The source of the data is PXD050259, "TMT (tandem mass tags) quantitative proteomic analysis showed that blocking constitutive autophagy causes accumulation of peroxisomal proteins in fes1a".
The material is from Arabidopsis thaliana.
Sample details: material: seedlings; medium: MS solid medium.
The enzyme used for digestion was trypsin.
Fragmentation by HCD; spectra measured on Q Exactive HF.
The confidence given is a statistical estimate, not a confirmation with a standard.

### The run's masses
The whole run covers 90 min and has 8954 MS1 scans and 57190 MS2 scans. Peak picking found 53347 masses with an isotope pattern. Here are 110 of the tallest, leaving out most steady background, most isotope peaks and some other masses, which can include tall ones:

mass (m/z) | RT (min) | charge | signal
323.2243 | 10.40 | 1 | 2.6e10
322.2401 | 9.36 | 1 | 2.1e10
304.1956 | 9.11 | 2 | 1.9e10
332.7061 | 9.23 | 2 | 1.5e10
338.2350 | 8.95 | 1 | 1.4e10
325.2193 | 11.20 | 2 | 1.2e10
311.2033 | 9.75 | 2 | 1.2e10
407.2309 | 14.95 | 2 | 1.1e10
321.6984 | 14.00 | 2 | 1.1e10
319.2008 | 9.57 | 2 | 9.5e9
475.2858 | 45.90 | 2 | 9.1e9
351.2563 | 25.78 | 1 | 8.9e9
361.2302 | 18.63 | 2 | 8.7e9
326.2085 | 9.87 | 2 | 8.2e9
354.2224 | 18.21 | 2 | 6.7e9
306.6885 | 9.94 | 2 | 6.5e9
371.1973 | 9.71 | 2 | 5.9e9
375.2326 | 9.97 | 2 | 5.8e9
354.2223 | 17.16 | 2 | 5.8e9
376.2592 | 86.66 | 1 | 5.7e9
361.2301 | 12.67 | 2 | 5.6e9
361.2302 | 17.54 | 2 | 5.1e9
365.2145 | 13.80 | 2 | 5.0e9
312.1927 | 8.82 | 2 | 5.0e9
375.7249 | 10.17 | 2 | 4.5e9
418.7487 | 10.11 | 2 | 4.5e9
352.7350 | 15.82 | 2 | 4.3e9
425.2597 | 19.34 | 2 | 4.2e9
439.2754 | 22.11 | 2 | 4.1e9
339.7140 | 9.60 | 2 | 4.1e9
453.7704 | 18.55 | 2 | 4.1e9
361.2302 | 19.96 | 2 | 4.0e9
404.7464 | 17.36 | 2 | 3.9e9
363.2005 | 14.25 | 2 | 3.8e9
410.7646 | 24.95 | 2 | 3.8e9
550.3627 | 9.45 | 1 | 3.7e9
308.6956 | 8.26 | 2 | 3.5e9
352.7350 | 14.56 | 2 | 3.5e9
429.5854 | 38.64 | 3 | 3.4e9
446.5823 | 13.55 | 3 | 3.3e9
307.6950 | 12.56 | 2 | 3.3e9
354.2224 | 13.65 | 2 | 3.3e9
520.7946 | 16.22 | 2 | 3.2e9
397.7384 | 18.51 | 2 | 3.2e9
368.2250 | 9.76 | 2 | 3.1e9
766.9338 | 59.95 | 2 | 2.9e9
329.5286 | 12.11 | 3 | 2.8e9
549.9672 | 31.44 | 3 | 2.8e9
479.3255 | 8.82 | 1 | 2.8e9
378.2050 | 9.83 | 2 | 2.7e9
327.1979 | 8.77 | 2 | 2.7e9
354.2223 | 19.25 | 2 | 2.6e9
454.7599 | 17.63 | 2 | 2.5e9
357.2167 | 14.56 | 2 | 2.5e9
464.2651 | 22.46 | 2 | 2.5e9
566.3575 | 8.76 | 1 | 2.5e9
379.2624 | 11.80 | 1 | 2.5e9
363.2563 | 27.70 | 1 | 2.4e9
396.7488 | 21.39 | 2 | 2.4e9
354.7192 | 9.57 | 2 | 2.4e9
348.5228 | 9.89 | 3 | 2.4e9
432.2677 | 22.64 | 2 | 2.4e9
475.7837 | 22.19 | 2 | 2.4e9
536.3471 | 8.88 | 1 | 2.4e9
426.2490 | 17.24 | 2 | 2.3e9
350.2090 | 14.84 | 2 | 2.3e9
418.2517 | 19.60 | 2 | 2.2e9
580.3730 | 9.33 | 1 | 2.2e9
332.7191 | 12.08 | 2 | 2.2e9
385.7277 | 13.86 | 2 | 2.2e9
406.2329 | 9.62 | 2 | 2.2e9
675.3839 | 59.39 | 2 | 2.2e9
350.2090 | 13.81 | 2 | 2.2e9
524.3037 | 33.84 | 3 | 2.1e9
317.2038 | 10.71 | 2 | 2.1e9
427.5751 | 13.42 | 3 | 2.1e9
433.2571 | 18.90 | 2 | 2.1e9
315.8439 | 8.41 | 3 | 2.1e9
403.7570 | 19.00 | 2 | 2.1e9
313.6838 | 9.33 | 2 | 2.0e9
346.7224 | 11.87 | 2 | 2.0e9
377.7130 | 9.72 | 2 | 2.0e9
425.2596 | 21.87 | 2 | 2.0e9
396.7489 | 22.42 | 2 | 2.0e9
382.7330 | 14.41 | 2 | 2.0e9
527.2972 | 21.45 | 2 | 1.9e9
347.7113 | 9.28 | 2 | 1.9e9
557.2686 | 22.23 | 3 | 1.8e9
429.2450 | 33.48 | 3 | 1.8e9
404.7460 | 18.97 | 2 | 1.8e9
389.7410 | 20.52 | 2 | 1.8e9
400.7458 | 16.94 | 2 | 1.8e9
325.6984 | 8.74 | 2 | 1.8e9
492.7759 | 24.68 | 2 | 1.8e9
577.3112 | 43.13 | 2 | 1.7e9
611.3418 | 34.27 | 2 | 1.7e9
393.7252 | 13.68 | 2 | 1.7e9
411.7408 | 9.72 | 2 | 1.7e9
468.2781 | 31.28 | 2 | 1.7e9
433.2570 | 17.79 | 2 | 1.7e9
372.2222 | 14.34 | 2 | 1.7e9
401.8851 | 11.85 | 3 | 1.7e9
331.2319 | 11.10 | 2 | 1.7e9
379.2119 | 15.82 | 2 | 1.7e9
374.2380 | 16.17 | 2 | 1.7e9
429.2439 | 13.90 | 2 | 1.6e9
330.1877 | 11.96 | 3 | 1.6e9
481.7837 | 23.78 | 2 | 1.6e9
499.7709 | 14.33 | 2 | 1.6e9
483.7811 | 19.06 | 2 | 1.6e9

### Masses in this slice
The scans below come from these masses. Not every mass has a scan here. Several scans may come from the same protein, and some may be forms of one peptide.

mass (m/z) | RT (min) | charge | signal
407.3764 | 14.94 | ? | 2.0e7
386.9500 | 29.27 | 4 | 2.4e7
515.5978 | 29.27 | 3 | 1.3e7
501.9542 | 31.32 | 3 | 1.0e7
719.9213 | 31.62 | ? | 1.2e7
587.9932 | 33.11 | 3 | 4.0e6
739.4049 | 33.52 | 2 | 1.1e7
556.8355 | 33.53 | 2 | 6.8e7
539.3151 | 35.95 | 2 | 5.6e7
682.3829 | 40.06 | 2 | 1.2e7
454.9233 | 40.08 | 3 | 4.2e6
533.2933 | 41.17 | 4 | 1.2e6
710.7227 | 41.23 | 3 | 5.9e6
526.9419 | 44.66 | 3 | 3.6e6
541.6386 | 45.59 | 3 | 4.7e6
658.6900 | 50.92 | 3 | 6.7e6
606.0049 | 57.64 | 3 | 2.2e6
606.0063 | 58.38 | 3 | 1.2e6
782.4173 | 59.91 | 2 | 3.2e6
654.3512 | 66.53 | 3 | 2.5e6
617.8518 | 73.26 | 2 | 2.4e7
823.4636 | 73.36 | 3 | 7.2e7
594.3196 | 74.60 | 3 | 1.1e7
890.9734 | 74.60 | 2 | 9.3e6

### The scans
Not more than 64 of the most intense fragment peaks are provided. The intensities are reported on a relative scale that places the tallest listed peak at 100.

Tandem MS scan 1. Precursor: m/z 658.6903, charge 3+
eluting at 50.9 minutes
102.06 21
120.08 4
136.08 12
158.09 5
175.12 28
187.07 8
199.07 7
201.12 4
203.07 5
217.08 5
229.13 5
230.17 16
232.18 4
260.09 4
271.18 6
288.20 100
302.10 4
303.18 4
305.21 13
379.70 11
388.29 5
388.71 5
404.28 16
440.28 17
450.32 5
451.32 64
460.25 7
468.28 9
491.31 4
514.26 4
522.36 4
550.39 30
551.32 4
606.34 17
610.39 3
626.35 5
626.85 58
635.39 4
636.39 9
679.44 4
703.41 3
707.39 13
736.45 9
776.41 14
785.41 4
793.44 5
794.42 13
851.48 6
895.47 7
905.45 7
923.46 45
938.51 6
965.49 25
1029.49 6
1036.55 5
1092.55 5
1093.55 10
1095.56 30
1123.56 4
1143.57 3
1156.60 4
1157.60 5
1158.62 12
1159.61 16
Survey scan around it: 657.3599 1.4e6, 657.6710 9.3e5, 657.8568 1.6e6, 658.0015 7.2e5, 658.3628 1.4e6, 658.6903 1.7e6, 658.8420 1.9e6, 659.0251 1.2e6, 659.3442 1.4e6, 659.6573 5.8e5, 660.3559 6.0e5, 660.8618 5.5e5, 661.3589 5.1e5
Possible identities:
  (+304.21)-VSDTSELSDGEVK(+304.21) - 99%
Source protein: Phenazine biosynthesis PhzC/PhzF protein (DAAR2, F4JHW1)
Explained peaks: {"immonium E": 102.06, "int SDG": 260.09, "int DGE": 302.10, "intact tag": 305.21, "b(1)": 404.28, "y(1)": 451.32, "b(2)": 491.31, "y(2)": 550.39, "b(3)": 606.34, "b(4)": 707.39, "y(4)": 736.45, "b(5)-18": 776.41, "b(5)": 794.42, "y(5)": 851.48, "a(6)": 895.47, "b(6)-18": 905.45, "b(6)": 923.46, "y(6)": 938.51, "b(7)": 1036.55}

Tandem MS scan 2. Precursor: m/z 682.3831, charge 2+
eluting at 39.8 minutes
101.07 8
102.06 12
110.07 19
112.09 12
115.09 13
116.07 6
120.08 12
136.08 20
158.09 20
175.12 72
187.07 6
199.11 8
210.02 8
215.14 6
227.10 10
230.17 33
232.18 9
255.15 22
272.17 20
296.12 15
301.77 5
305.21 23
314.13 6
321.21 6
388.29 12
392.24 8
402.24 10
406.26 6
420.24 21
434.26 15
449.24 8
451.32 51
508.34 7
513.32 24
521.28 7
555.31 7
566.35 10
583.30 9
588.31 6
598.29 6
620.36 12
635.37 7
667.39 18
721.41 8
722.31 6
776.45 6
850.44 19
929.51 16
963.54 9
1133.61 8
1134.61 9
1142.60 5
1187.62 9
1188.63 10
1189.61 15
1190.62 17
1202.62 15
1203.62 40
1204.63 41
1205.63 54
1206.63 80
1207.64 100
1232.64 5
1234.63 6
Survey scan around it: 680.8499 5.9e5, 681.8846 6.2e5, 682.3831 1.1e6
Possible identities:
  (+304.21)-ESVTELQPR as its M+1 isotope - 99%
Source protein: Phenazine biosynthesis PhzC/PhzF protein (DAAR2, F4JHW1)
Explained peaks: {"immonium Q": 101.07, "immonium E": 102.06, "immonium R-17": 112.09, "y(1)-17": 158.09, "y(1)": 175.12, "y(2)-17": 255.15, "y(2)": 272.17, "intact tag": 305.21, "a(1)": 406.26, "b(1)": 434.26, "y(4)": 513.32, "b(2)": 521.28, "b(3)": 620.36, "b(4)": 721.41, "b(5)": 850.44, "y(8)": 929.51, "b(6)": 963.54, "b(8)": 1188.63}

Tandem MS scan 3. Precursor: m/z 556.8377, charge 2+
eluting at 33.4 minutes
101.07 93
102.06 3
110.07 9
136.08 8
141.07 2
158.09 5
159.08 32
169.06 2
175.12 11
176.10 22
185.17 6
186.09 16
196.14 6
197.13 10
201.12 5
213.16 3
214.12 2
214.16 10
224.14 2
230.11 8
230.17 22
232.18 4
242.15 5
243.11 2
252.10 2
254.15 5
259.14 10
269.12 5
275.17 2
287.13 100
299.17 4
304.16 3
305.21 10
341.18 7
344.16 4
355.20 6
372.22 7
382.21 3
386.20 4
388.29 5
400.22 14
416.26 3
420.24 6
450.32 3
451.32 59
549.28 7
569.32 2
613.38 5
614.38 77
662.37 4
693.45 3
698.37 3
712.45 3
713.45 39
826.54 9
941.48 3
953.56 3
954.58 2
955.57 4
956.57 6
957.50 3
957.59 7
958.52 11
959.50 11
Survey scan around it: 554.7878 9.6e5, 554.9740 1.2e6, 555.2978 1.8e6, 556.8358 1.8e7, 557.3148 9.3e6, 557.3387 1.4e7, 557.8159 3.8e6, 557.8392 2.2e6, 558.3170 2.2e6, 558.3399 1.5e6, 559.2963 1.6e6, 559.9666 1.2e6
Possible identities:
  TGQIVYK(+304.21) - 98%
Source protein: Uncharacterized protein At2g37660, chloroplastic (At2g37660, O80934) (or a close relative)
Explained peaks: {"immonium Q": 101.07, "immonium Y": 136.08, "b(2)-18": 141.07, "int GQ-28": 158.09, "b(2)": 159.08, "int IV-28": 185.17, "int GQ": 186.09, "int IV": 213.16, "int QI-28": 214.16, "int QI": 242.15, "a(3)": 259.14, "b(3)-18": 269.12, "b(3)": 287.13, "int GQI": 299.17, "intact tag": 305.21, "a(4)": 372.22, "b(4)-18": 382.21, "b(4)": 400.22, "y(1)": 451.32, "y(2)": 614.38, "y(3)": 713.45, "y(4)": 826.54}

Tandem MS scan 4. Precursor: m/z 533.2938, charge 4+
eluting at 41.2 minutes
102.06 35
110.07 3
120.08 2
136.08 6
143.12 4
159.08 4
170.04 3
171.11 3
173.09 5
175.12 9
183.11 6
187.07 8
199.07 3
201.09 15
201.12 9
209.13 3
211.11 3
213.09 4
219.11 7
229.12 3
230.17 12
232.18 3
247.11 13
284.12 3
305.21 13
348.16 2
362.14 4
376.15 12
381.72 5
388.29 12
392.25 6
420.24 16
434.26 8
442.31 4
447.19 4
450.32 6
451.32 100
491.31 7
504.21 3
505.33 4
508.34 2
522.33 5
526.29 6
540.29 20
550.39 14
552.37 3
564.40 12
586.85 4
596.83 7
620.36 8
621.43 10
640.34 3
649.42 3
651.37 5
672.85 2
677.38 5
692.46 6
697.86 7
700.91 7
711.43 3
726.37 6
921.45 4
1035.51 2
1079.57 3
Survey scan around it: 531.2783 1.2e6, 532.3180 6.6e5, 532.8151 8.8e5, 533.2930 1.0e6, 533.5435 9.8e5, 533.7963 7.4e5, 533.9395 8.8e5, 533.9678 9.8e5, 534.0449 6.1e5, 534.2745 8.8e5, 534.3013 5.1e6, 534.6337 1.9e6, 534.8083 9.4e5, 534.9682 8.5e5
Relative to scan 1, this peptide measures about 156.10 Da heavier. The peaks in common include scan 1's y(1) and y(2). Shifted by that mass: that scan's b(6) to 1079.57 (b(7) here).
Possible identities:
  (+304.21)-RVSDTSELSDGEVK(+304.21) - 99%
Source protein: Phenazine biosynthesis PhzC/PhzF protein (DAAR2, F4JHW1)
Explained peaks: {"immonium E": 102.06, "intact tag": 305.21, "b(4)(2+)": 381.72, "y(1)": 451.32, "b(7)(2+)": 540.29, "y(2)": 550.39, "b(8)(2+)": 596.83, "b(9)(2+)": 640.34, "b(10)(2+)": 697.86, "b(11)(2+)": 726.37, "b(7)": 1079.57}

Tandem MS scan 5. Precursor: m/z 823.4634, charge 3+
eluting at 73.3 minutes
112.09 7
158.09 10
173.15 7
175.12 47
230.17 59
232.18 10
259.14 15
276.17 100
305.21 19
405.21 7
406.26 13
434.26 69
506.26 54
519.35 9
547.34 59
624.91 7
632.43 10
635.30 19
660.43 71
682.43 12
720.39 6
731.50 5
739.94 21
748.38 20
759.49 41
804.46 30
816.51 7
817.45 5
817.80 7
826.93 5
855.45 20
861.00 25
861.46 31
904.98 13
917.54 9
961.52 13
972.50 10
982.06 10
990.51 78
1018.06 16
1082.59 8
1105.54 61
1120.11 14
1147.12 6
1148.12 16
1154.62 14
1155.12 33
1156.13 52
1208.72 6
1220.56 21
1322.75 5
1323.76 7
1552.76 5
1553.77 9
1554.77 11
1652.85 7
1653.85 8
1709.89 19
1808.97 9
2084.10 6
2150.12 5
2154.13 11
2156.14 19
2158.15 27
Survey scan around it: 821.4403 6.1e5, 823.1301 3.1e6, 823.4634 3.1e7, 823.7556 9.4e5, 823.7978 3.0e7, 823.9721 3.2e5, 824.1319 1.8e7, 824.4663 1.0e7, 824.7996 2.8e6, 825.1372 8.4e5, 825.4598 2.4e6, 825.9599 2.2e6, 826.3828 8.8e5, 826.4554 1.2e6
Possible identities:
  (+304.21)-ELLVGK(+304.21)DDELLETETR - 99%
Source protein: Uncharacterized protein At2g37660, chloroplastic (At2g37660, O80934)
Explained peaks: {"immonium R-17": 112.09, "y(1)-17": 158.09, "y(1)": 175.12, "y(2)-17": 259.14, "y(2)": 276.17, "intact tag": 305.21, "y(3)": 405.21, "a(1)": 406.26, "b(1)": 434.26, "y(4)": 506.26, "a(2)": 519.35, "b(2)": 547.34, "b(6)(2+)": 624.91, "a(3)": 632.43, "y(5)": 635.30, "b(3)": 660.43, "b(7)(2+)": 682.43, "int GK(+304.21)DD": 720.39, "a(4)": 731.50, "b(8)(2+)": 739.94, "y(6)": 748.38, "b(4)": 759.49, "b(9)(2+)": 804.46, "b(5)": 816.51, "y(11)(2+)": 826.93, "y(12)(2+)": 855.45, "b(10)(2+)": 861.00, "y(7)": 861.46, "y(13)(2+)": 904.98, "b(11)(2+)": 917.54, "y(14)(2+)": 961.52, "y(8)-18": 972.50, "b(12)(2+)": 982.06, "y(8)": 990.51, "y(15)(2+)": 1018.06, "y(9)": 1105.54, "y(10)": 1220.56, "y(12)": 1709.89, "y(13)": 1808.97}

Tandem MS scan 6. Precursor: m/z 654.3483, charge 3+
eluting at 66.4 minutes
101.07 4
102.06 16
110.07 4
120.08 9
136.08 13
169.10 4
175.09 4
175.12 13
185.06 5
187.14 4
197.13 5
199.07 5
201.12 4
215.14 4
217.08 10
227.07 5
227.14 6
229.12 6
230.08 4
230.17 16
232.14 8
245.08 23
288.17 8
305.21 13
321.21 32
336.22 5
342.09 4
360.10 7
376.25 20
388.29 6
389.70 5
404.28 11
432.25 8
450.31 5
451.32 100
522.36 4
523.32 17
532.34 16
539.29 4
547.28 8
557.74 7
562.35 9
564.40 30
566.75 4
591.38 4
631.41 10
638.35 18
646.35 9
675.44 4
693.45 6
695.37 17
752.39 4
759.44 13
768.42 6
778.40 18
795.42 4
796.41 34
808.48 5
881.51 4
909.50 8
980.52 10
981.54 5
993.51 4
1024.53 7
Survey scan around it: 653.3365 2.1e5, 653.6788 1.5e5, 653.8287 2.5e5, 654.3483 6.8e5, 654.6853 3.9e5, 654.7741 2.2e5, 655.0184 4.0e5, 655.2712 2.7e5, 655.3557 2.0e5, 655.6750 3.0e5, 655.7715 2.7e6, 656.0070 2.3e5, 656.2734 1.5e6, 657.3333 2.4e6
Possible identities:
  (+304.21)-AFN(+0.98)GTIDEDEIK(+304.21) - 99%
Source protein: Fimbrin-5 (FIM5, Q9FKI0)
Explained peaks: {"immonium E": 102.06, "immonium F": 120.08, "int TI-28": 187.14, "int TI-18": 197.13, "int ID-28": 201.12, "int TI": 215.14, "int DE-28": 217.08, "int DE-18": 227.07, "int ID": 229.12, "int DE": 245.08, "intact tag": 305.21, "int DED-18": 342.09, "int DED": 360.10, "b(1)": 376.25, "y(1)": 451.32, "b(2)": 523.32, "y(2)": 564.40, "b(3)": 638.35, "y(3)-18": 675.44, "y(3)": 693.45, "b(4)": 695.37, "a(5)": 768.42, "b(5)-18": 778.40, "b(5)": 796.41, "y(4)": 808.48, "b(6)": 909.50, "b(7)": 1024.53}

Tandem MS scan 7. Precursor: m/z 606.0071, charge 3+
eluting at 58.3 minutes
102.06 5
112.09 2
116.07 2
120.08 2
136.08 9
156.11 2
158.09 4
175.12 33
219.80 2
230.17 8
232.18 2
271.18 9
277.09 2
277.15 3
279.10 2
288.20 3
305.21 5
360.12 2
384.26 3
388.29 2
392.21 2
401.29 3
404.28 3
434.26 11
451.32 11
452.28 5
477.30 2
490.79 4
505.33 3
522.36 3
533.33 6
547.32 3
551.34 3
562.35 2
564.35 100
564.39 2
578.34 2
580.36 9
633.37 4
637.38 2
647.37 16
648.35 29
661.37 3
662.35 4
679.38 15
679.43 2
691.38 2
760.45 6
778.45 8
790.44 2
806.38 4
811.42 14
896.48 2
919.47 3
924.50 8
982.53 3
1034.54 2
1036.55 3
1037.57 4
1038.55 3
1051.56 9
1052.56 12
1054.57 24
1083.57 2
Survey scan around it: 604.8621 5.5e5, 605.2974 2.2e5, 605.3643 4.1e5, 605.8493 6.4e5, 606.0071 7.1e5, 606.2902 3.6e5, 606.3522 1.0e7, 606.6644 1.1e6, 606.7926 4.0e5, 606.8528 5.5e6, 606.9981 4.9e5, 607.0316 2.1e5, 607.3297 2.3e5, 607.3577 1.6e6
Possible identities:
  (+304.21)-VQDIM(+15.99)ETVEK(+304.21) - 90%
Source protein: Diaminopimelate decarboxylase 2, chloroplastic (LYSA2, Q94A94)
Explained peaks: {"immonium E": 102.06, "intact tag": 305.21, "b(1)": 404.28, "y(1)": 451.32, "y(2)-18": 562.35, "y(2)": 580.36, "b(3)": 647.37, "y(3)": 679.43, "b(4)": 760.45, "y(6)-18": 1038.55}
Probable co-eluting peptide: (+304.21)-EVDYLLR (2+), giving y(1) 175.12, y(2) 288.20, y(3) 401.29, b(2) 533.33, y(4) 564.35, b(3) 648.35, y(5) 679.38, y(6) 778.45, b(4) 811.42, b(5) 924.50

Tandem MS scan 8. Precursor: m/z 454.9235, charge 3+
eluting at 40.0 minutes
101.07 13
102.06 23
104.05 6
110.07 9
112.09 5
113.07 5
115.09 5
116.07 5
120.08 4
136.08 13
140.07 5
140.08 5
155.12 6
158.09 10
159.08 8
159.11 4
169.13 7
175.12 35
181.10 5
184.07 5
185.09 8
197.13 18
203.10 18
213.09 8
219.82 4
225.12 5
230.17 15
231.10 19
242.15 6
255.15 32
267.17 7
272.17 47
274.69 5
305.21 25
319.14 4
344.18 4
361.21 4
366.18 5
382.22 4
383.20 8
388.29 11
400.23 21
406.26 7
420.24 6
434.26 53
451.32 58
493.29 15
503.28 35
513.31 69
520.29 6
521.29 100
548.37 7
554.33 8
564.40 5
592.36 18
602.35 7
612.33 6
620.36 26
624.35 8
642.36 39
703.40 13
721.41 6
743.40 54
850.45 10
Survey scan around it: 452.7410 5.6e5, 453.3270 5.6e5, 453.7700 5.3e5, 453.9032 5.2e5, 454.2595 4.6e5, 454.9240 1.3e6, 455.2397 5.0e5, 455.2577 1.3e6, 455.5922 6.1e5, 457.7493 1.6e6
Possible identities:
  (+304.21)-ESVTELQPR - 99%
Source protein: Phenazine biosynthesis PhzC/PhzF protein (DAAR2, F4JHW1)
Explained peaks: {"immonium Q": 101.07, "immonium E": 102.06, "immonium R-17": 112.09, "y(1)-17": 158.09, "y(1)": 175.12, "int TE-28": 203.10, "int TE-18": 213.09, "int TE": 231.10, "int LQ": 242.15, "y(2)-17": 255.15, "y(2)": 272.17, "intact tag": 305.21, "int TEL": 344.18, "y(3)-18": 382.22, "y(3)-17": 383.20, "y(3)": 400.23, "a(1)": 406.26, "b(1)": 434.26, "a(2)": 493.29, "b(2)-18": 503.28, "y(4)": 513.31, "b(2)": 521.29, "a(3)": 592.36, "b(3)-18": 602.35, "b(3)": 620.36, "y(5)-18": 624.35, "y(5)": 642.36, "b(4)-18": 703.40, "b(4)": 721.41, "y(6)": 743.40, "b(5)": 850.45}

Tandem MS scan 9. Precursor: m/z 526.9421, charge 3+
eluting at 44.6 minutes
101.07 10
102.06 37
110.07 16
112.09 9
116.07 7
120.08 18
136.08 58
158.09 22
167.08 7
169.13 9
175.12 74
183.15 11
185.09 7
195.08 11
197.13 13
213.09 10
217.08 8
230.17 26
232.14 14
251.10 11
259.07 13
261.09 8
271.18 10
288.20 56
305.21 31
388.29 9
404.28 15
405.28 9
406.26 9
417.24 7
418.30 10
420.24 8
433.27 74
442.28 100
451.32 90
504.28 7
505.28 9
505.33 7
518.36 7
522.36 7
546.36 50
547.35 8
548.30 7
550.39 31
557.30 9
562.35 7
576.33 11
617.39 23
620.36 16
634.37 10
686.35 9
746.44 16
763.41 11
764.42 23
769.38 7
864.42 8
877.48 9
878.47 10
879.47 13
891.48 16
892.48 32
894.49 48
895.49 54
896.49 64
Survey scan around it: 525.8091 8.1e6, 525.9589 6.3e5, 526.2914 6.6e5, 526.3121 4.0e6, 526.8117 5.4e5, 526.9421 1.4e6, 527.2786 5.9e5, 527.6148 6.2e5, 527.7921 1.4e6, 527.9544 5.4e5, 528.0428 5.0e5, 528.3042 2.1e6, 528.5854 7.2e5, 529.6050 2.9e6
Possible identities:
  (+304.21)-QLAEM(+15.99)EDPIGR - 99%
Source protein: Delta-1-pyrroline-5-carboxylate synthase B (P5CSB, P54888)
Explained peaks: {"immonium Q": 101.07, "immonium E": 102.06, "immonium R-17": 112.09, "y(1)-17": 158.09, "y(1)": 175.12, "y(2)": 232.14, "intact tag": 305.21, "a(1)": 405.28, "b(1)": 433.27, "y(4)": 442.28, "a(2)": 518.36, "b(2)": 546.36, "y(5)": 557.30, "b(3)": 617.39, "y(6)": 686.35, "b(4)": 746.44, "y(7)-64": 769.38}

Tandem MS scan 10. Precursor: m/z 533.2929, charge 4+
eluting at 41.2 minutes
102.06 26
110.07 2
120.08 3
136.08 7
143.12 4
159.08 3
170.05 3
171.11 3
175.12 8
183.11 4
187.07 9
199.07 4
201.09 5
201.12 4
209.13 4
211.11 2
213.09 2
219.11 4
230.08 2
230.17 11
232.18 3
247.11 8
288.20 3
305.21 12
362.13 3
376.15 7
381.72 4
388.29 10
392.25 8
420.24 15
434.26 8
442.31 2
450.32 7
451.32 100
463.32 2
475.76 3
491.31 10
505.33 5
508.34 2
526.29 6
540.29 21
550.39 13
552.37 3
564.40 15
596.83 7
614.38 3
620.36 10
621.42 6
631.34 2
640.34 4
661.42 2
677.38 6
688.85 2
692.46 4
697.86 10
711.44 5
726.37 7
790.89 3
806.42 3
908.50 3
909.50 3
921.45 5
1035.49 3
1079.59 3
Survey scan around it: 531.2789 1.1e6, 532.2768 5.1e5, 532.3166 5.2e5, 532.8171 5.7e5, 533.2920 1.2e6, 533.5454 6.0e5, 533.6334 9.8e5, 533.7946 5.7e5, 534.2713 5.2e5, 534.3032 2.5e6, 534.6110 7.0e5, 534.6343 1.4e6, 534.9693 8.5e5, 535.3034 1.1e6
The same precursor as scan 4 and at about the same time. The peaks in common include scan 4's b(4)(2+), b(7)(2+), b(8)(2+), b(9)(2+), b(10)(2+), b(11)(2+), y(1) and y(2).
Possible identities:
  (+304.21)-RVSDTSELSDGEVK(+304.21) - 99%
Source protein: Phenazine biosynthesis PhzC/PhzF protein (DAAR2, F4JHW1)
Explained peaks: {"immonium E": 102.06, "intact tag": 305.21, "b(4)(2+)": 381.72, "y(1)": 451.32, "b(6)(2+)": 475.76, "b(7)(2+)": 540.29, "y(2)": 550.39, "b(8)(2+)": 596.83, "b(9)-18(2+)": 631.34, "b(9)(2+)": 640.34, "y(3)-18": 661.42, "b(10)-18(2+)": 688.85, "b(10)(2+)": 697.86, "b(11)(2+)": 726.37, "b(12)(2+)": 790.89}

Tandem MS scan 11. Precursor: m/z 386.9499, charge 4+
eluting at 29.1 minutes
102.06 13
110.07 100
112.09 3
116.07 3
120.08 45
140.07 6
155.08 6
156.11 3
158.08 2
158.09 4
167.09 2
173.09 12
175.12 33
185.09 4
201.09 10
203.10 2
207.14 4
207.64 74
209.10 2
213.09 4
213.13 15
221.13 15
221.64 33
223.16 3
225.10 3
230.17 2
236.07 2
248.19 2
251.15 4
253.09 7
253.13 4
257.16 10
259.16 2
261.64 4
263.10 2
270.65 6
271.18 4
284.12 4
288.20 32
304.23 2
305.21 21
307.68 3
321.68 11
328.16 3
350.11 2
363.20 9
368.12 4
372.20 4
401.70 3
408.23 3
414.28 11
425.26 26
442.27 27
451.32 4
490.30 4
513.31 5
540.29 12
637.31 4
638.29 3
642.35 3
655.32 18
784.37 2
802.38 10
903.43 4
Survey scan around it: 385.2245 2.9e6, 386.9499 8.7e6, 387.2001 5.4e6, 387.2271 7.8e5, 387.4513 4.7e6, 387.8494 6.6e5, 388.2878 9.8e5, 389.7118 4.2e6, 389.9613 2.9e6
Possible identities:
  (+304.21)-HAETFDDHLR - 99%
Source protein: Diaminopimelate decarboxylase 2, chloroplastic (LYSA2, Q94A94) (or a close relative)
Explained peaks: {"immonium E": 102.06, "immonium H": 110.07, "immonium R-17": 112.09, "immonium F": 120.08, "y(1)-17": 158.09, "int AE-28": 173.09, "y(1)": 175.12, "int AE": 201.09, "y(3)(2+)": 213.13, "b(1)(2+)": 221.64, "int HL-28": 223.16, "int DH-28": 225.10, "int HL": 251.15, "int DH": 253.09, "b(2)(2+)": 257.16, "y(4)-18(2+)": 261.64, "int FD": 263.10, "y(4)(2+)": 270.65, "y(2)-17": 271.18, "y(2)": 288.20, "intact tag": 305.21, "b(3)(2+)": 321.68, "y(5)(2+)": 328.16, "b(4)-18(2+)": 363.20, "int DDH": 368.12, "b(4)(2+)": 372.20, "y(6)(2+)": 401.70, "y(3)-17": 408.23, "a(1)": 414.28, "y(3)": 425.26, "b(1)": 442.27, "b(2)": 513.31, "y(4)": 540.29, "y(5)-18": 637.31, "y(5)-17": 638.29, "b(3)": 642.35, "y(5)": 655.32, "y(6)-18": 784.37, "y(6)": 802.38, "y(7)": 903.43}

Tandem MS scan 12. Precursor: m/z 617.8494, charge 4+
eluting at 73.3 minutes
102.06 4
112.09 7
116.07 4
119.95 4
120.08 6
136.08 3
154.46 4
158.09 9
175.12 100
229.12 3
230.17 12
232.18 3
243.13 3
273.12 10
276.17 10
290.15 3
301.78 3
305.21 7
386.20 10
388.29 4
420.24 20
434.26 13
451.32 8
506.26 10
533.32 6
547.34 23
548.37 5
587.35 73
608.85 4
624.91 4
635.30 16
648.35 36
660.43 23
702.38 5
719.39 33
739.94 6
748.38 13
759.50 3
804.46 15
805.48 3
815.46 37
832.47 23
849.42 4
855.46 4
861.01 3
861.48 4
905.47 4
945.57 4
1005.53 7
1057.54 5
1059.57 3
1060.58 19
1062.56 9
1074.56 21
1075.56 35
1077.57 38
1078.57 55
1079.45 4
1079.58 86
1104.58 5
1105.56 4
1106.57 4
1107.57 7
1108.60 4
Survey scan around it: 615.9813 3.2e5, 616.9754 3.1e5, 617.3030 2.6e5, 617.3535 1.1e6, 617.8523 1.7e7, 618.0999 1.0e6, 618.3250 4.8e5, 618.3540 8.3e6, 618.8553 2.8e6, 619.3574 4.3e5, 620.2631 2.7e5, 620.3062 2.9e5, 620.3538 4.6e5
Same neutral mass as scan 5, at another charge and at about the same time. Shared peaks include that scan's b(9)(2+), b(10)(2+), y(1), y(2), y(4), y(5), y(6) and y(12)(2+).
Possible identities:
  (+304.21)-ELLVGK(+304.21)DDELLETETR - 99%
Source protein: Uncharacterized protein At2g37660, chloroplastic (At2g37660, O80934)
Explained peaks: {"immonium E": 102.06, "immonium R-17": 112.09, "y(1)-17": 158.09, "y(1)": 175.12, "y(2)": 276.17, "intact tag": 305.21, "b(1)": 434.26, "y(4)": 506.26, "b(2)": 547.34, "b(6)(2+)": 624.91, "y(5)": 635.30, "b(3)": 660.43, "b(8)(2+)": 739.94, "y(6)": 748.38, "b(4)": 759.50, "b(9)(2+)": 804.46, "y(12)(2+)": 855.46, "b(10)(2+)": 861.01}

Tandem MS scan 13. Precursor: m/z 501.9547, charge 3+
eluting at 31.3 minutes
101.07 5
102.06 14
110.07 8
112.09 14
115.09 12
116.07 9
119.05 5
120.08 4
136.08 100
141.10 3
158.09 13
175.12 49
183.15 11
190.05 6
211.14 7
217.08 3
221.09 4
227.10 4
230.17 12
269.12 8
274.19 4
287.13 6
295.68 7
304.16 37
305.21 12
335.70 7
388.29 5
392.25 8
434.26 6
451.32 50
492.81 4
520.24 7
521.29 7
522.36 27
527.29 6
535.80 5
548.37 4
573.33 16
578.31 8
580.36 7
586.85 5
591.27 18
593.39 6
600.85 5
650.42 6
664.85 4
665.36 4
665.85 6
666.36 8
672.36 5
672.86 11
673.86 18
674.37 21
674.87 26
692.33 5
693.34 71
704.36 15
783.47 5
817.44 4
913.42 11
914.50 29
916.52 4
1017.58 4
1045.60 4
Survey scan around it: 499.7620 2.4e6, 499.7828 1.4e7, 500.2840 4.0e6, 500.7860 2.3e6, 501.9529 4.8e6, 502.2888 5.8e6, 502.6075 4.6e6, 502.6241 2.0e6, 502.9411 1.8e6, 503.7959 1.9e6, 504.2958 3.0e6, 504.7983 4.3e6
Possible identities:
  (+304.21)-ERPLLASEER - 99%
Source protein: Metal transporter Nramp4 (NRAMP4, Q9FN18)
Explained peaks: {"immonium E": 102.06, "immonium R-17": 112.09, "y(1)-17": 158.09, "y(1)": 175.12, "y(2)-17": 287.13, "b(2)(2+)": 295.68, "y(2)": 304.16, "intact tag": 305.21, "b(3)-17(2+)": 335.70, "b(1)": 434.26, "b(6)(2+)": 492.81, "y(4)": 520.24, "y(9)-17(2+)": 527.29, "y(9)(2+)": 535.80, "b(2)-17": 573.33, "y(5)": 591.27, "b(8)(2+)": 600.85, "y(6)": 704.36, "b(4)-17": 783.47, "y(7)": 817.44, "y(8)": 914.50}
Probable co-eluting peptide: (+304.21)-SEGDYGAAK(+304.21) (3+), giving y(1) 451.32, b(2) 521.29, y(2) 522.36, b(3) 578.31, y(3) 593.39, y(4) 650.42, b(4) 693.34, b(6) 913.42

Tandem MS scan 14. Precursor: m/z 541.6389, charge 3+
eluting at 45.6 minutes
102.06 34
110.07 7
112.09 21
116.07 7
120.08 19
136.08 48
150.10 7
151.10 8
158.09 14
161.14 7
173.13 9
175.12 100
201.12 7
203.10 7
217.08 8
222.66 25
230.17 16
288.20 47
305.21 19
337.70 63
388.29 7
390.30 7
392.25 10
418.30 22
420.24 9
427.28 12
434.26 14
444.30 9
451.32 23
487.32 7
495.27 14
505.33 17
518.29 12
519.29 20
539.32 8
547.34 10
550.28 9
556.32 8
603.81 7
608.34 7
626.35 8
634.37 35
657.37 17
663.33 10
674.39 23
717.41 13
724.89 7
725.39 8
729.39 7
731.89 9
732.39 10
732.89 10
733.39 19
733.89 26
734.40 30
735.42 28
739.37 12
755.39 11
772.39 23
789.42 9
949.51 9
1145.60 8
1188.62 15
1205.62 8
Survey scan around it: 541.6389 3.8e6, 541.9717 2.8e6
Possible identities:
  (+304.21)-ISETVDTEIRR - 99%
Source protein: J domain-containing protein (At1g21660, A0A178W8I1)
Explained peaks: {"immonium E": 102.06, "immonium R-17": 112.09, "y(1)-17": 158.09, "int TV-28": 173.13, "y(1)": 175.12, "int TV": 201.12, "int SE": 217.08, "y(3)(2+)": 222.66, "intact tag": 305.21, "y(5)(2+)": 337.70, "a(1)": 390.30, "b(1)": 418.30, "y(3)-17": 427.28, "y(3)": 444.30, "b(2)-18": 487.32, "y(8)(2+)": 495.27, "b(2)": 505.33, "y(4)-17": 556.32, "b(3)": 634.37, "y(5)-17": 657.37, "y(5)": 674.39, "b(4)-18": 717.41, "b(4)": 735.42, "y(6)-17": 772.39, "y(6)": 789.42, "b(6)": 949.51, "y(10)": 1205.62}

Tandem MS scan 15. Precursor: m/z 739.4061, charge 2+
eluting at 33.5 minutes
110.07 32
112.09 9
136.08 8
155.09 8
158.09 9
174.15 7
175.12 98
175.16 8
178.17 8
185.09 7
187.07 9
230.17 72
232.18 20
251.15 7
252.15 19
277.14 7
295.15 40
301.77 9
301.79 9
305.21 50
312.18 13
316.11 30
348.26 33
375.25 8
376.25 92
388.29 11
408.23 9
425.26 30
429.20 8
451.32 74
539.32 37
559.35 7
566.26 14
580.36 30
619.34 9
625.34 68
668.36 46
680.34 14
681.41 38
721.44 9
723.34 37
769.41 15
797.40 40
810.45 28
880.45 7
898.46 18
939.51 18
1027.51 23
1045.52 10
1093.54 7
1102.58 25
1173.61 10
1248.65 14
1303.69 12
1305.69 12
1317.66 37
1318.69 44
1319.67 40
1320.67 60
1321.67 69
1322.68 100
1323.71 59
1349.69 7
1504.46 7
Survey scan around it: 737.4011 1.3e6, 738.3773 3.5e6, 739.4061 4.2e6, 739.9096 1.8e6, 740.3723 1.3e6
Possible identities:
  (+304.21)-AYEETEK(+304.21) - 99%
Source protein: Metal transporter Nramp4 (NRAMP4, Q9FN18)
Explained peaks: {"immonium Y": 136.08, "intact tag": 305.21, "a(1)": 348.26, "b(1)": 376.25, "y(1)": 451.32, "b(2)": 539.32, "y(2)": 580.36, "b(3)": 668.36, "y(3)": 681.41, "a(4)": 769.41, "b(4)": 797.40, "y(4)": 810.45, "b(5)": 898.46, "y(5)": 939.51}

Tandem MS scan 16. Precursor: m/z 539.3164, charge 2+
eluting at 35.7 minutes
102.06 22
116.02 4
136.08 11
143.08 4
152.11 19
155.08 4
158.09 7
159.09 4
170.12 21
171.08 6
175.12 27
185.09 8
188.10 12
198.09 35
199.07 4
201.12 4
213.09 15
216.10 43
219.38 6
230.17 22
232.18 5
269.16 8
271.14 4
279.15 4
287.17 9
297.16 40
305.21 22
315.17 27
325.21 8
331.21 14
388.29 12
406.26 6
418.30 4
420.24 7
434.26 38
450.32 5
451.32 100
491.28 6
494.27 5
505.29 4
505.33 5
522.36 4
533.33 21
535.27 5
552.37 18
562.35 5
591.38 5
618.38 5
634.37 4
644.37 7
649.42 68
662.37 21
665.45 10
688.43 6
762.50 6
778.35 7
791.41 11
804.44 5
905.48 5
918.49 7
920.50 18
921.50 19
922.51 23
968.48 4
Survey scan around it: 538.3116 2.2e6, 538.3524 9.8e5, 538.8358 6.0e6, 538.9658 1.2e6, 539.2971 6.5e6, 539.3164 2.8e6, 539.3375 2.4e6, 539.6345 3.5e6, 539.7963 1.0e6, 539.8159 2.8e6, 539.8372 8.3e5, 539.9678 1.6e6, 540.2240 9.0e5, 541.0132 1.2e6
Possible identities:
  (+304.21)-EALEGVR - 90%
Source protein: Diaminopimelate decarboxylase 2, chloroplastic (LYSA2, Q94A94)
Explained peaks: {"immonium E": 102.06, "y(1)-17": 158.09, "y(1)": 175.12, "y(5)(2+)": 287.17, "intact tag": 305.21, "y(3)": 331.21, "a(1)": 406.26, "b(1)": 434.26, "b(2)": 505.29, "b(3)": 618.38, "y(6)": 644.37, "b(5)": 804.44}

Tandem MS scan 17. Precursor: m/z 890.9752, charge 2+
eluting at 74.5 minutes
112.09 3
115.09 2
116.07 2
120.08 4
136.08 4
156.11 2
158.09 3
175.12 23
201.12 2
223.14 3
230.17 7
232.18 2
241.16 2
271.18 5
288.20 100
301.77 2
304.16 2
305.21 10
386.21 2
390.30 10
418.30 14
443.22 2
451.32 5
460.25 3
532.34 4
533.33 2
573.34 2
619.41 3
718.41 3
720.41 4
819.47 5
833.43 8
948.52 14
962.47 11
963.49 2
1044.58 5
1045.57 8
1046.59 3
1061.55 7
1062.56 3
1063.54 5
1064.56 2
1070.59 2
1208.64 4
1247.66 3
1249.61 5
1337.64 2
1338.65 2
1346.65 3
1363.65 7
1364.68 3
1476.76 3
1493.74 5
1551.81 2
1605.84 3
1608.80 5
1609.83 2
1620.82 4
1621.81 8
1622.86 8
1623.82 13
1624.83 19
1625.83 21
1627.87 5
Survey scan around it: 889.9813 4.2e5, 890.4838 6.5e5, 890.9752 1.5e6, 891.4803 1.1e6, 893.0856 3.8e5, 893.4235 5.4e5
Possible identities:
  (+304.21)-INGEDEVFIGDIR - 99%
Source protein: Uncharacterized protein At2g37660, chloroplastic (At2g37660, O80934)
Explained peaks: {"immonium R-17": 112.09, "immonium F": 120.08, "y(1)-17": 158.09, "y(1)": 175.12, "y(2)-17": 271.18, "y(2)": 288.20, "intact tag": 305.21, "y(3)-17": 386.21, "a(1)": 390.30, "b(1)": 418.30, "y(4)-17": 443.22, "y(4)": 460.25, "b(2)": 532.34, "y(5)": 573.34, "b(4)": 718.41, "y(6)": 720.41, "y(7)": 819.47, "b(5)": 833.43, "y(8)": 948.52, "b(6)": 962.47, "b(7)": 1061.55, "y(9)": 1063.54, "y(11)": 1249.61, "y(12)": 1363.65, "b(11)": 1493.74}

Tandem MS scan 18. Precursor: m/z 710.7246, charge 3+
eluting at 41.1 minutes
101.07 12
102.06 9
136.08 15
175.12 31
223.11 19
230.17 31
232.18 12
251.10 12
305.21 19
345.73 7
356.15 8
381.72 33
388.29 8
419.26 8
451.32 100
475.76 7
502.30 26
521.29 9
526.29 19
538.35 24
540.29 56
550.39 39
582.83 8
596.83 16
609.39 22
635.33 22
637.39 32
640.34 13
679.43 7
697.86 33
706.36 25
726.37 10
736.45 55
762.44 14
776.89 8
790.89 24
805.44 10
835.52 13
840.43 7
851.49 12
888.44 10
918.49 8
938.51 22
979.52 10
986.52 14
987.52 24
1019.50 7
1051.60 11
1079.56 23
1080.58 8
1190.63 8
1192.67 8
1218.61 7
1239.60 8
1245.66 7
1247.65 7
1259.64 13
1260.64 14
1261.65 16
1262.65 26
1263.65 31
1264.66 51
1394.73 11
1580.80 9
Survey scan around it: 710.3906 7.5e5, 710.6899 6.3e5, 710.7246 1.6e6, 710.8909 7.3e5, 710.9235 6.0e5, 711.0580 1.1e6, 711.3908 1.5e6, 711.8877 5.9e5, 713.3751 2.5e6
The same neutral mass as scan 4, in a different charge state and at about the same time. Recurring here: scan 4's b(7), b(7)(2+), b(8)(2+), b(9)(2+), b(10)(2+), b(11)(2+), y(1) and y(2).
Possible identities:
  (+304.21)-RVSDTSELSDGEVK(+304.21) - 99%
Source protein: Phenazine biosynthesis PhzC/PhzF protein (DAAR2, F4JHW1)
Explained peaks: {"immonium E": 102.06, "intact tag": 305.21, "b(4)(2+)": 381.72, "y(1)": 451.32, "b(6)(2+)": 475.76, "b(7)(2+)": 540.29, "y(2)": 550.39, "b(8)(2+)": 596.83, "b(9)(2+)": 640.34, "y(3)": 679.43, "b(10)(2+)": 697.86, "b(11)(2+)": 726.37, "y(4)": 736.45, "b(4)": 762.44, "y(12)-18(2+)": 776.89, "b(12)(2+)": 790.89, "b(13)(2+)": 840.43, "y(5)": 851.49, "y(6)": 938.51, "y(7)": 1051.60, "b(7)": 1079.56, "b(9)-17": 1262.65, "b(9)-17+i": 1263.65}
Probable co-eluting peptide: (+304.21)-NISSPDEVVR (2+), giving y(1) 175.12, y(4) 502.30, y(8) 888.44, b(6) 918.49, b(9) 1245.66

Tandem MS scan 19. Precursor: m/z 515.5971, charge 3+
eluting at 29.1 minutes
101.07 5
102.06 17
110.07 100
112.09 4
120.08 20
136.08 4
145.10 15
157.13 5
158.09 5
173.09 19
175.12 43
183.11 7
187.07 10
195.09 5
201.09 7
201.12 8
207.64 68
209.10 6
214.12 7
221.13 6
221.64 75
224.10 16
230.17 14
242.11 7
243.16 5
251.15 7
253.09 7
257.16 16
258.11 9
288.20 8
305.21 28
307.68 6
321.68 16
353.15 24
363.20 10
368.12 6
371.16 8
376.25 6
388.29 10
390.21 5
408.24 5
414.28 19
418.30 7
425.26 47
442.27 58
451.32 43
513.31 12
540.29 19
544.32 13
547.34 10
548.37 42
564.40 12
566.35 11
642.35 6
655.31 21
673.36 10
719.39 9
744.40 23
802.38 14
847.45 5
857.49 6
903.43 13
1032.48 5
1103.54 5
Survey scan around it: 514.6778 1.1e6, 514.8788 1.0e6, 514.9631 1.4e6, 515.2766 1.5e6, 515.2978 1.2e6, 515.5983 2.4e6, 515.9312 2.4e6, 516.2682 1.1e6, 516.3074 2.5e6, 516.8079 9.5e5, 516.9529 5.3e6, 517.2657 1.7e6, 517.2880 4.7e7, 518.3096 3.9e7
The same neutral mass as scan 11, in a different charge state and at about the same time. Recurring here: that scan's b(3)(2+), y(1), y(2), y(3), y(4), y(5), y(6) and y(7).
Possible identities:
  (+304.21)-HAETFDDHLR - 99%
Source protein: Diaminopimelate decarboxylase 2, chloroplastic (LYSA2, Q94A94) (or a close relative)
Explained peaks: {"immonium E": 102.06, "immonium H": 110.07, "immonium R-17": 112.09, "immonium F": 120.08, "y(1)-17": 158.09, "int AE-28": 173.09, "y(1)": 175.12, "int AE": 201.09, "b(1)(2+)": 221.64, "int HL": 251.15, "int DH": 253.09, "b(2)(2+)": 257.16, "y(2)": 288.20, "intact tag": 305.21, "b(3)(2+)": 321.68, "b(4)-18(2+)": 363.20, "int DDH": 368.12, "y(3)-17": 408.24, "a(1)": 414.28, "y(3)": 425.26, "b(1)": 442.27, "b(2)": 513.31, "y(4)": 540.29, "b(3)": 642.35, "y(5)": 655.31, "y(6)": 802.38, "y(7)": 903.43, "y(8)": 1032.48}

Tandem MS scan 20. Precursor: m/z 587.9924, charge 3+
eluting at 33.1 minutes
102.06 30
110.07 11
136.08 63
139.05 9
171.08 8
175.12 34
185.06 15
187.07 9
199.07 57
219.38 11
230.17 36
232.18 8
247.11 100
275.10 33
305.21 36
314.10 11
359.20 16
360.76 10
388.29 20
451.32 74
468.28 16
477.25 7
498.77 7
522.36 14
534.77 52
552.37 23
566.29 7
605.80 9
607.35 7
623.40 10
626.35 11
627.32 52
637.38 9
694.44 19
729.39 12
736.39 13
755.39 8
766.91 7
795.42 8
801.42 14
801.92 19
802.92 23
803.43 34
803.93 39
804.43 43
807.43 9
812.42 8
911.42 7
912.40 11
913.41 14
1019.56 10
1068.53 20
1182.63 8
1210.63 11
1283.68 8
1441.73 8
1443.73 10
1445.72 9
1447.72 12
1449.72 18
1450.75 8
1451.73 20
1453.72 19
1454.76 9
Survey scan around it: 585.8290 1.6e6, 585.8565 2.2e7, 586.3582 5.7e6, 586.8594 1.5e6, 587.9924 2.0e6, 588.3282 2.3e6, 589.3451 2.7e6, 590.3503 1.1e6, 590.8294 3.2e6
Possible identities:
  (+304.21)-YREAEDAATK(+304.21) - 99%
Source protein: J domain-containing protein (At1g21660, A0A178W8I1)
Explained peaks: {"immonium E": 102.06, "immonium Y": 136.08, "intact tag": 305.21, "y(1)": 451.32, "b(1)": 468.28, "b(5)(2+)": 477.25, "b(6)(2+)": 534.77, "y(2)": 552.37, "b(8)(2+)": 605.80, "b(2)-17": 607.35, "y(3)": 623.40, "y(4)": 694.44, "b(3)-17": 736.39, "b(4)-17": 807.43, "b(6)": 1068.53}

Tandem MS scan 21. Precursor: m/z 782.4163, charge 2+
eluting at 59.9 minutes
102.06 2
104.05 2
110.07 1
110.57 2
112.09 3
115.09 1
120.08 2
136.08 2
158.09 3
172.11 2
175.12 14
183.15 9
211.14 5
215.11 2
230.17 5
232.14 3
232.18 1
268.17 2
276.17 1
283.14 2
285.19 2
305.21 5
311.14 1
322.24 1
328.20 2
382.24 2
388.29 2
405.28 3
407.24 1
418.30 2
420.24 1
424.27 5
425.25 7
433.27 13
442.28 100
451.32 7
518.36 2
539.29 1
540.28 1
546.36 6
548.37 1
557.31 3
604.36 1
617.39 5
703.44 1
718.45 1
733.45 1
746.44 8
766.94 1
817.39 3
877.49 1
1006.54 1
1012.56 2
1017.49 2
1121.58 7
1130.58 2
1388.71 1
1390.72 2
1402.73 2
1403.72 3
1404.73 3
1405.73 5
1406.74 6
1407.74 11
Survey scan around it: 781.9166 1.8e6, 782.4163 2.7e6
Possible identities:
  (+304.21)-QLAEMEDPIGR as its M+1 isotope - 99%
Source protein: Delta-1-pyrroline-5-carboxylate synthase B (P5CSB, P54888)
Explained peaks: {"immonium E": 102.06, "immonium M": 104.05, "immonium R-17": 112.09, "y(1)-17": 158.09, "y(1)": 175.12, "int PI-28": 183.15, "int PI": 211.14, "y(2)-17": 215.11, "y(2)": 232.14, "int PIG": 268.17, "intact tag": 305.21, "y(3)-17": 328.20, "a(1)": 405.28, "y(4)-18": 424.27, "y(4)-17": 425.25, "b(1)": 433.27, "y(4)": 442.28, "a(2)": 518.36, "y(5)-18": 539.29, "y(5)-17": 540.28, "b(2)": 546.36, "y(5)": 557.31, "b(3)": 617.39, "a(4)": 718.45, "b(4)": 746.44, "y(7)": 817.39, "b(10)": 1388.71}

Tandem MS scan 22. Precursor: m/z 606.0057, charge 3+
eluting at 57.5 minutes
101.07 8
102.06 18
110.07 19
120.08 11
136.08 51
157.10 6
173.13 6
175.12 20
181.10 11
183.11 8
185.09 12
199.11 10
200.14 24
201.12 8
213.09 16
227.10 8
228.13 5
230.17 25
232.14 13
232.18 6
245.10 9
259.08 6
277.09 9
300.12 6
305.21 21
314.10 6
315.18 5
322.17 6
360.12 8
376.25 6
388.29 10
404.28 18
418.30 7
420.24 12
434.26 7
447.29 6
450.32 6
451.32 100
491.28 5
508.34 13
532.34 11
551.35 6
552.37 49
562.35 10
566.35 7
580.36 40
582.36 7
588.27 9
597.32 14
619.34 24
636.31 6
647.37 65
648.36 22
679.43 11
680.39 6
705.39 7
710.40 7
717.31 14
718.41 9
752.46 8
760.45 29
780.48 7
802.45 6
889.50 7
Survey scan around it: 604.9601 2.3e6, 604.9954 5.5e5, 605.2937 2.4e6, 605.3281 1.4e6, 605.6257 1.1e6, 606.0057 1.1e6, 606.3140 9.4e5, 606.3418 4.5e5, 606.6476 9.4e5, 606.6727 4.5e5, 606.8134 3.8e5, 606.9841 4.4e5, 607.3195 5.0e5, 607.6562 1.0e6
The same precursor as scan 7. Recurring here: that scan's b(1), b(3), b(4), y(1), y(2) and y(3).
Possible identities:
  (+304.21)-VQDIM(+15.99)ETVEK(+304.21) - 99%
Source protein: Diaminopimelate decarboxylase 2, chloroplastic (LYSA2, Q94A94)
Explained peaks: {"immonium Q": 101.07, "immonium E": 102.06, "intact tag": 305.21, "b(1)": 404.28, "y(1)": 451.32, "b(2)": 532.34, "y(2)-18": 562.35, "y(2)": 580.36, "b(3)": 647.37, "y(3)": 679.43, "b(4)": 760.45, "y(4)": 780.48}

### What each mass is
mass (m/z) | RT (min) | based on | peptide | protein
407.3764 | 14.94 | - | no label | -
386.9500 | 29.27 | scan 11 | (+304.21)-HAETFDDHLR | LYSA2 (or a close relative)
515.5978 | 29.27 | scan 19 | (+304.21)-HAETFDDHLR | LYSA2 (or a close relative)
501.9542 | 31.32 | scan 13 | (+304.21)-ERPLLASEER | NRAMP4
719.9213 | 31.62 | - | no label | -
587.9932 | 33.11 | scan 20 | (+304.21)-YREAEDAATK(+304.21) | J domain-containing protein (A0A178W8I1)
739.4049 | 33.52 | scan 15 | (+304.21)-AYEETEK(+304.21) | NRAMP4
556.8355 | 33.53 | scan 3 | TGQIVYK(+304.21) | At2g37660 (or a close relative)
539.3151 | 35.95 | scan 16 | (+304.21)-EALEGVR | LYSA2
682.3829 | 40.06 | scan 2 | (+304.21)-ESVTELQPR as its M+1 isotope | DAAR2
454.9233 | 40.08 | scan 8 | (+304.21)-ESVTELQPR | DAAR2
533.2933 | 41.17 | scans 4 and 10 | (+304.21)-RVSDTSELSDGEVK(+304.21) | DAAR2
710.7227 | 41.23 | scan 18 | (+304.21)-RVSDTSELSDGEVK(+304.21) | DAAR2
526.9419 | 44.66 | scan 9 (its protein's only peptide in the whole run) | (+304.21)-QLAEM(+15.99)EDPIGR | P5CSB (rests on one peptide)
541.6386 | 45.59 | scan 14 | (+304.21)-ISETVDTEIRR | J domain-containing protein (A0A178W8I1)
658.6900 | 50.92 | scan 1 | (+304.21)-VSDTSELSDGEVK(+304.21) | DAAR2
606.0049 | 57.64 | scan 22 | (+304.21)-VQDIM(+15.99)ETVEK(+304.21) | LYSA2
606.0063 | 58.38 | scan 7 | (+304.21)-VQDIM(+15.99)ETVEK(+304.21) | LYSA2
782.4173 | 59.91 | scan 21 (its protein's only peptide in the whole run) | (+304.21)-QLAEMEDPIGR as its M+1 isotope | P5CSB (rests on one peptide)
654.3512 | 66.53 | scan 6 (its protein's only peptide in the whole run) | (+304.21)-AFN(+0.98)GTIDEDEIK(+304.21) | FIM5 (rests on one peptide)
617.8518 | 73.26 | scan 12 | (+304.21)-ELLVGK(+304.21)DDELLETETR | At2g37660
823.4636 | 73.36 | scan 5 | (+304.21)-ELLVGK(+304.21)DDELLETETR | At2g37660
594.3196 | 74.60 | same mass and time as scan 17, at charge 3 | (+304.21)-INGEDEVFIGDIR | At2g37660
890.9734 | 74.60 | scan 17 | (+304.21)-INGEDEVFIGDIR | At2g37660

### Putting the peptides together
- Scans 1, 2, 4, 8, 10 and 18: 3 peptides of Phenazine biosynthesis PhzC/PhzF protein (DAAR2, F4JHW1). These scans cover residues 134-147 and 203-211 of its 313 residues.
- Scans 3, 5, 12 and 17: 3 peptides of Uncharacterized protein At2g37660, chloroplastic (At2g37660, O80934). These scans cover residues 88-94, 118-130 and 258-273 of its 325 residues. 1 of the peptides could also come from a close relative.
- Scans 7, 11, 16, 19 and 22: 3 peptides of Diaminopimelate decarboxylase 2, chloroplastic (LYSA2, Q94A94). These scans cover residues 87-96, 116-122 and 475-484 of its 489 residues. 1 of the peptides could also come from a close relative.
- Scans 13 and 15: 2 peptides of Metal transporter Nramp4 (NRAMP4, Q9FN18). These scans cover residues 7-23 of its 512 residues.
- Scans 14 and 20: 2 peptides of J domain-containing protein (At1g21660, A0A178W8I1). These scans cover residues 292-301 and 424-434 of its 523 residues.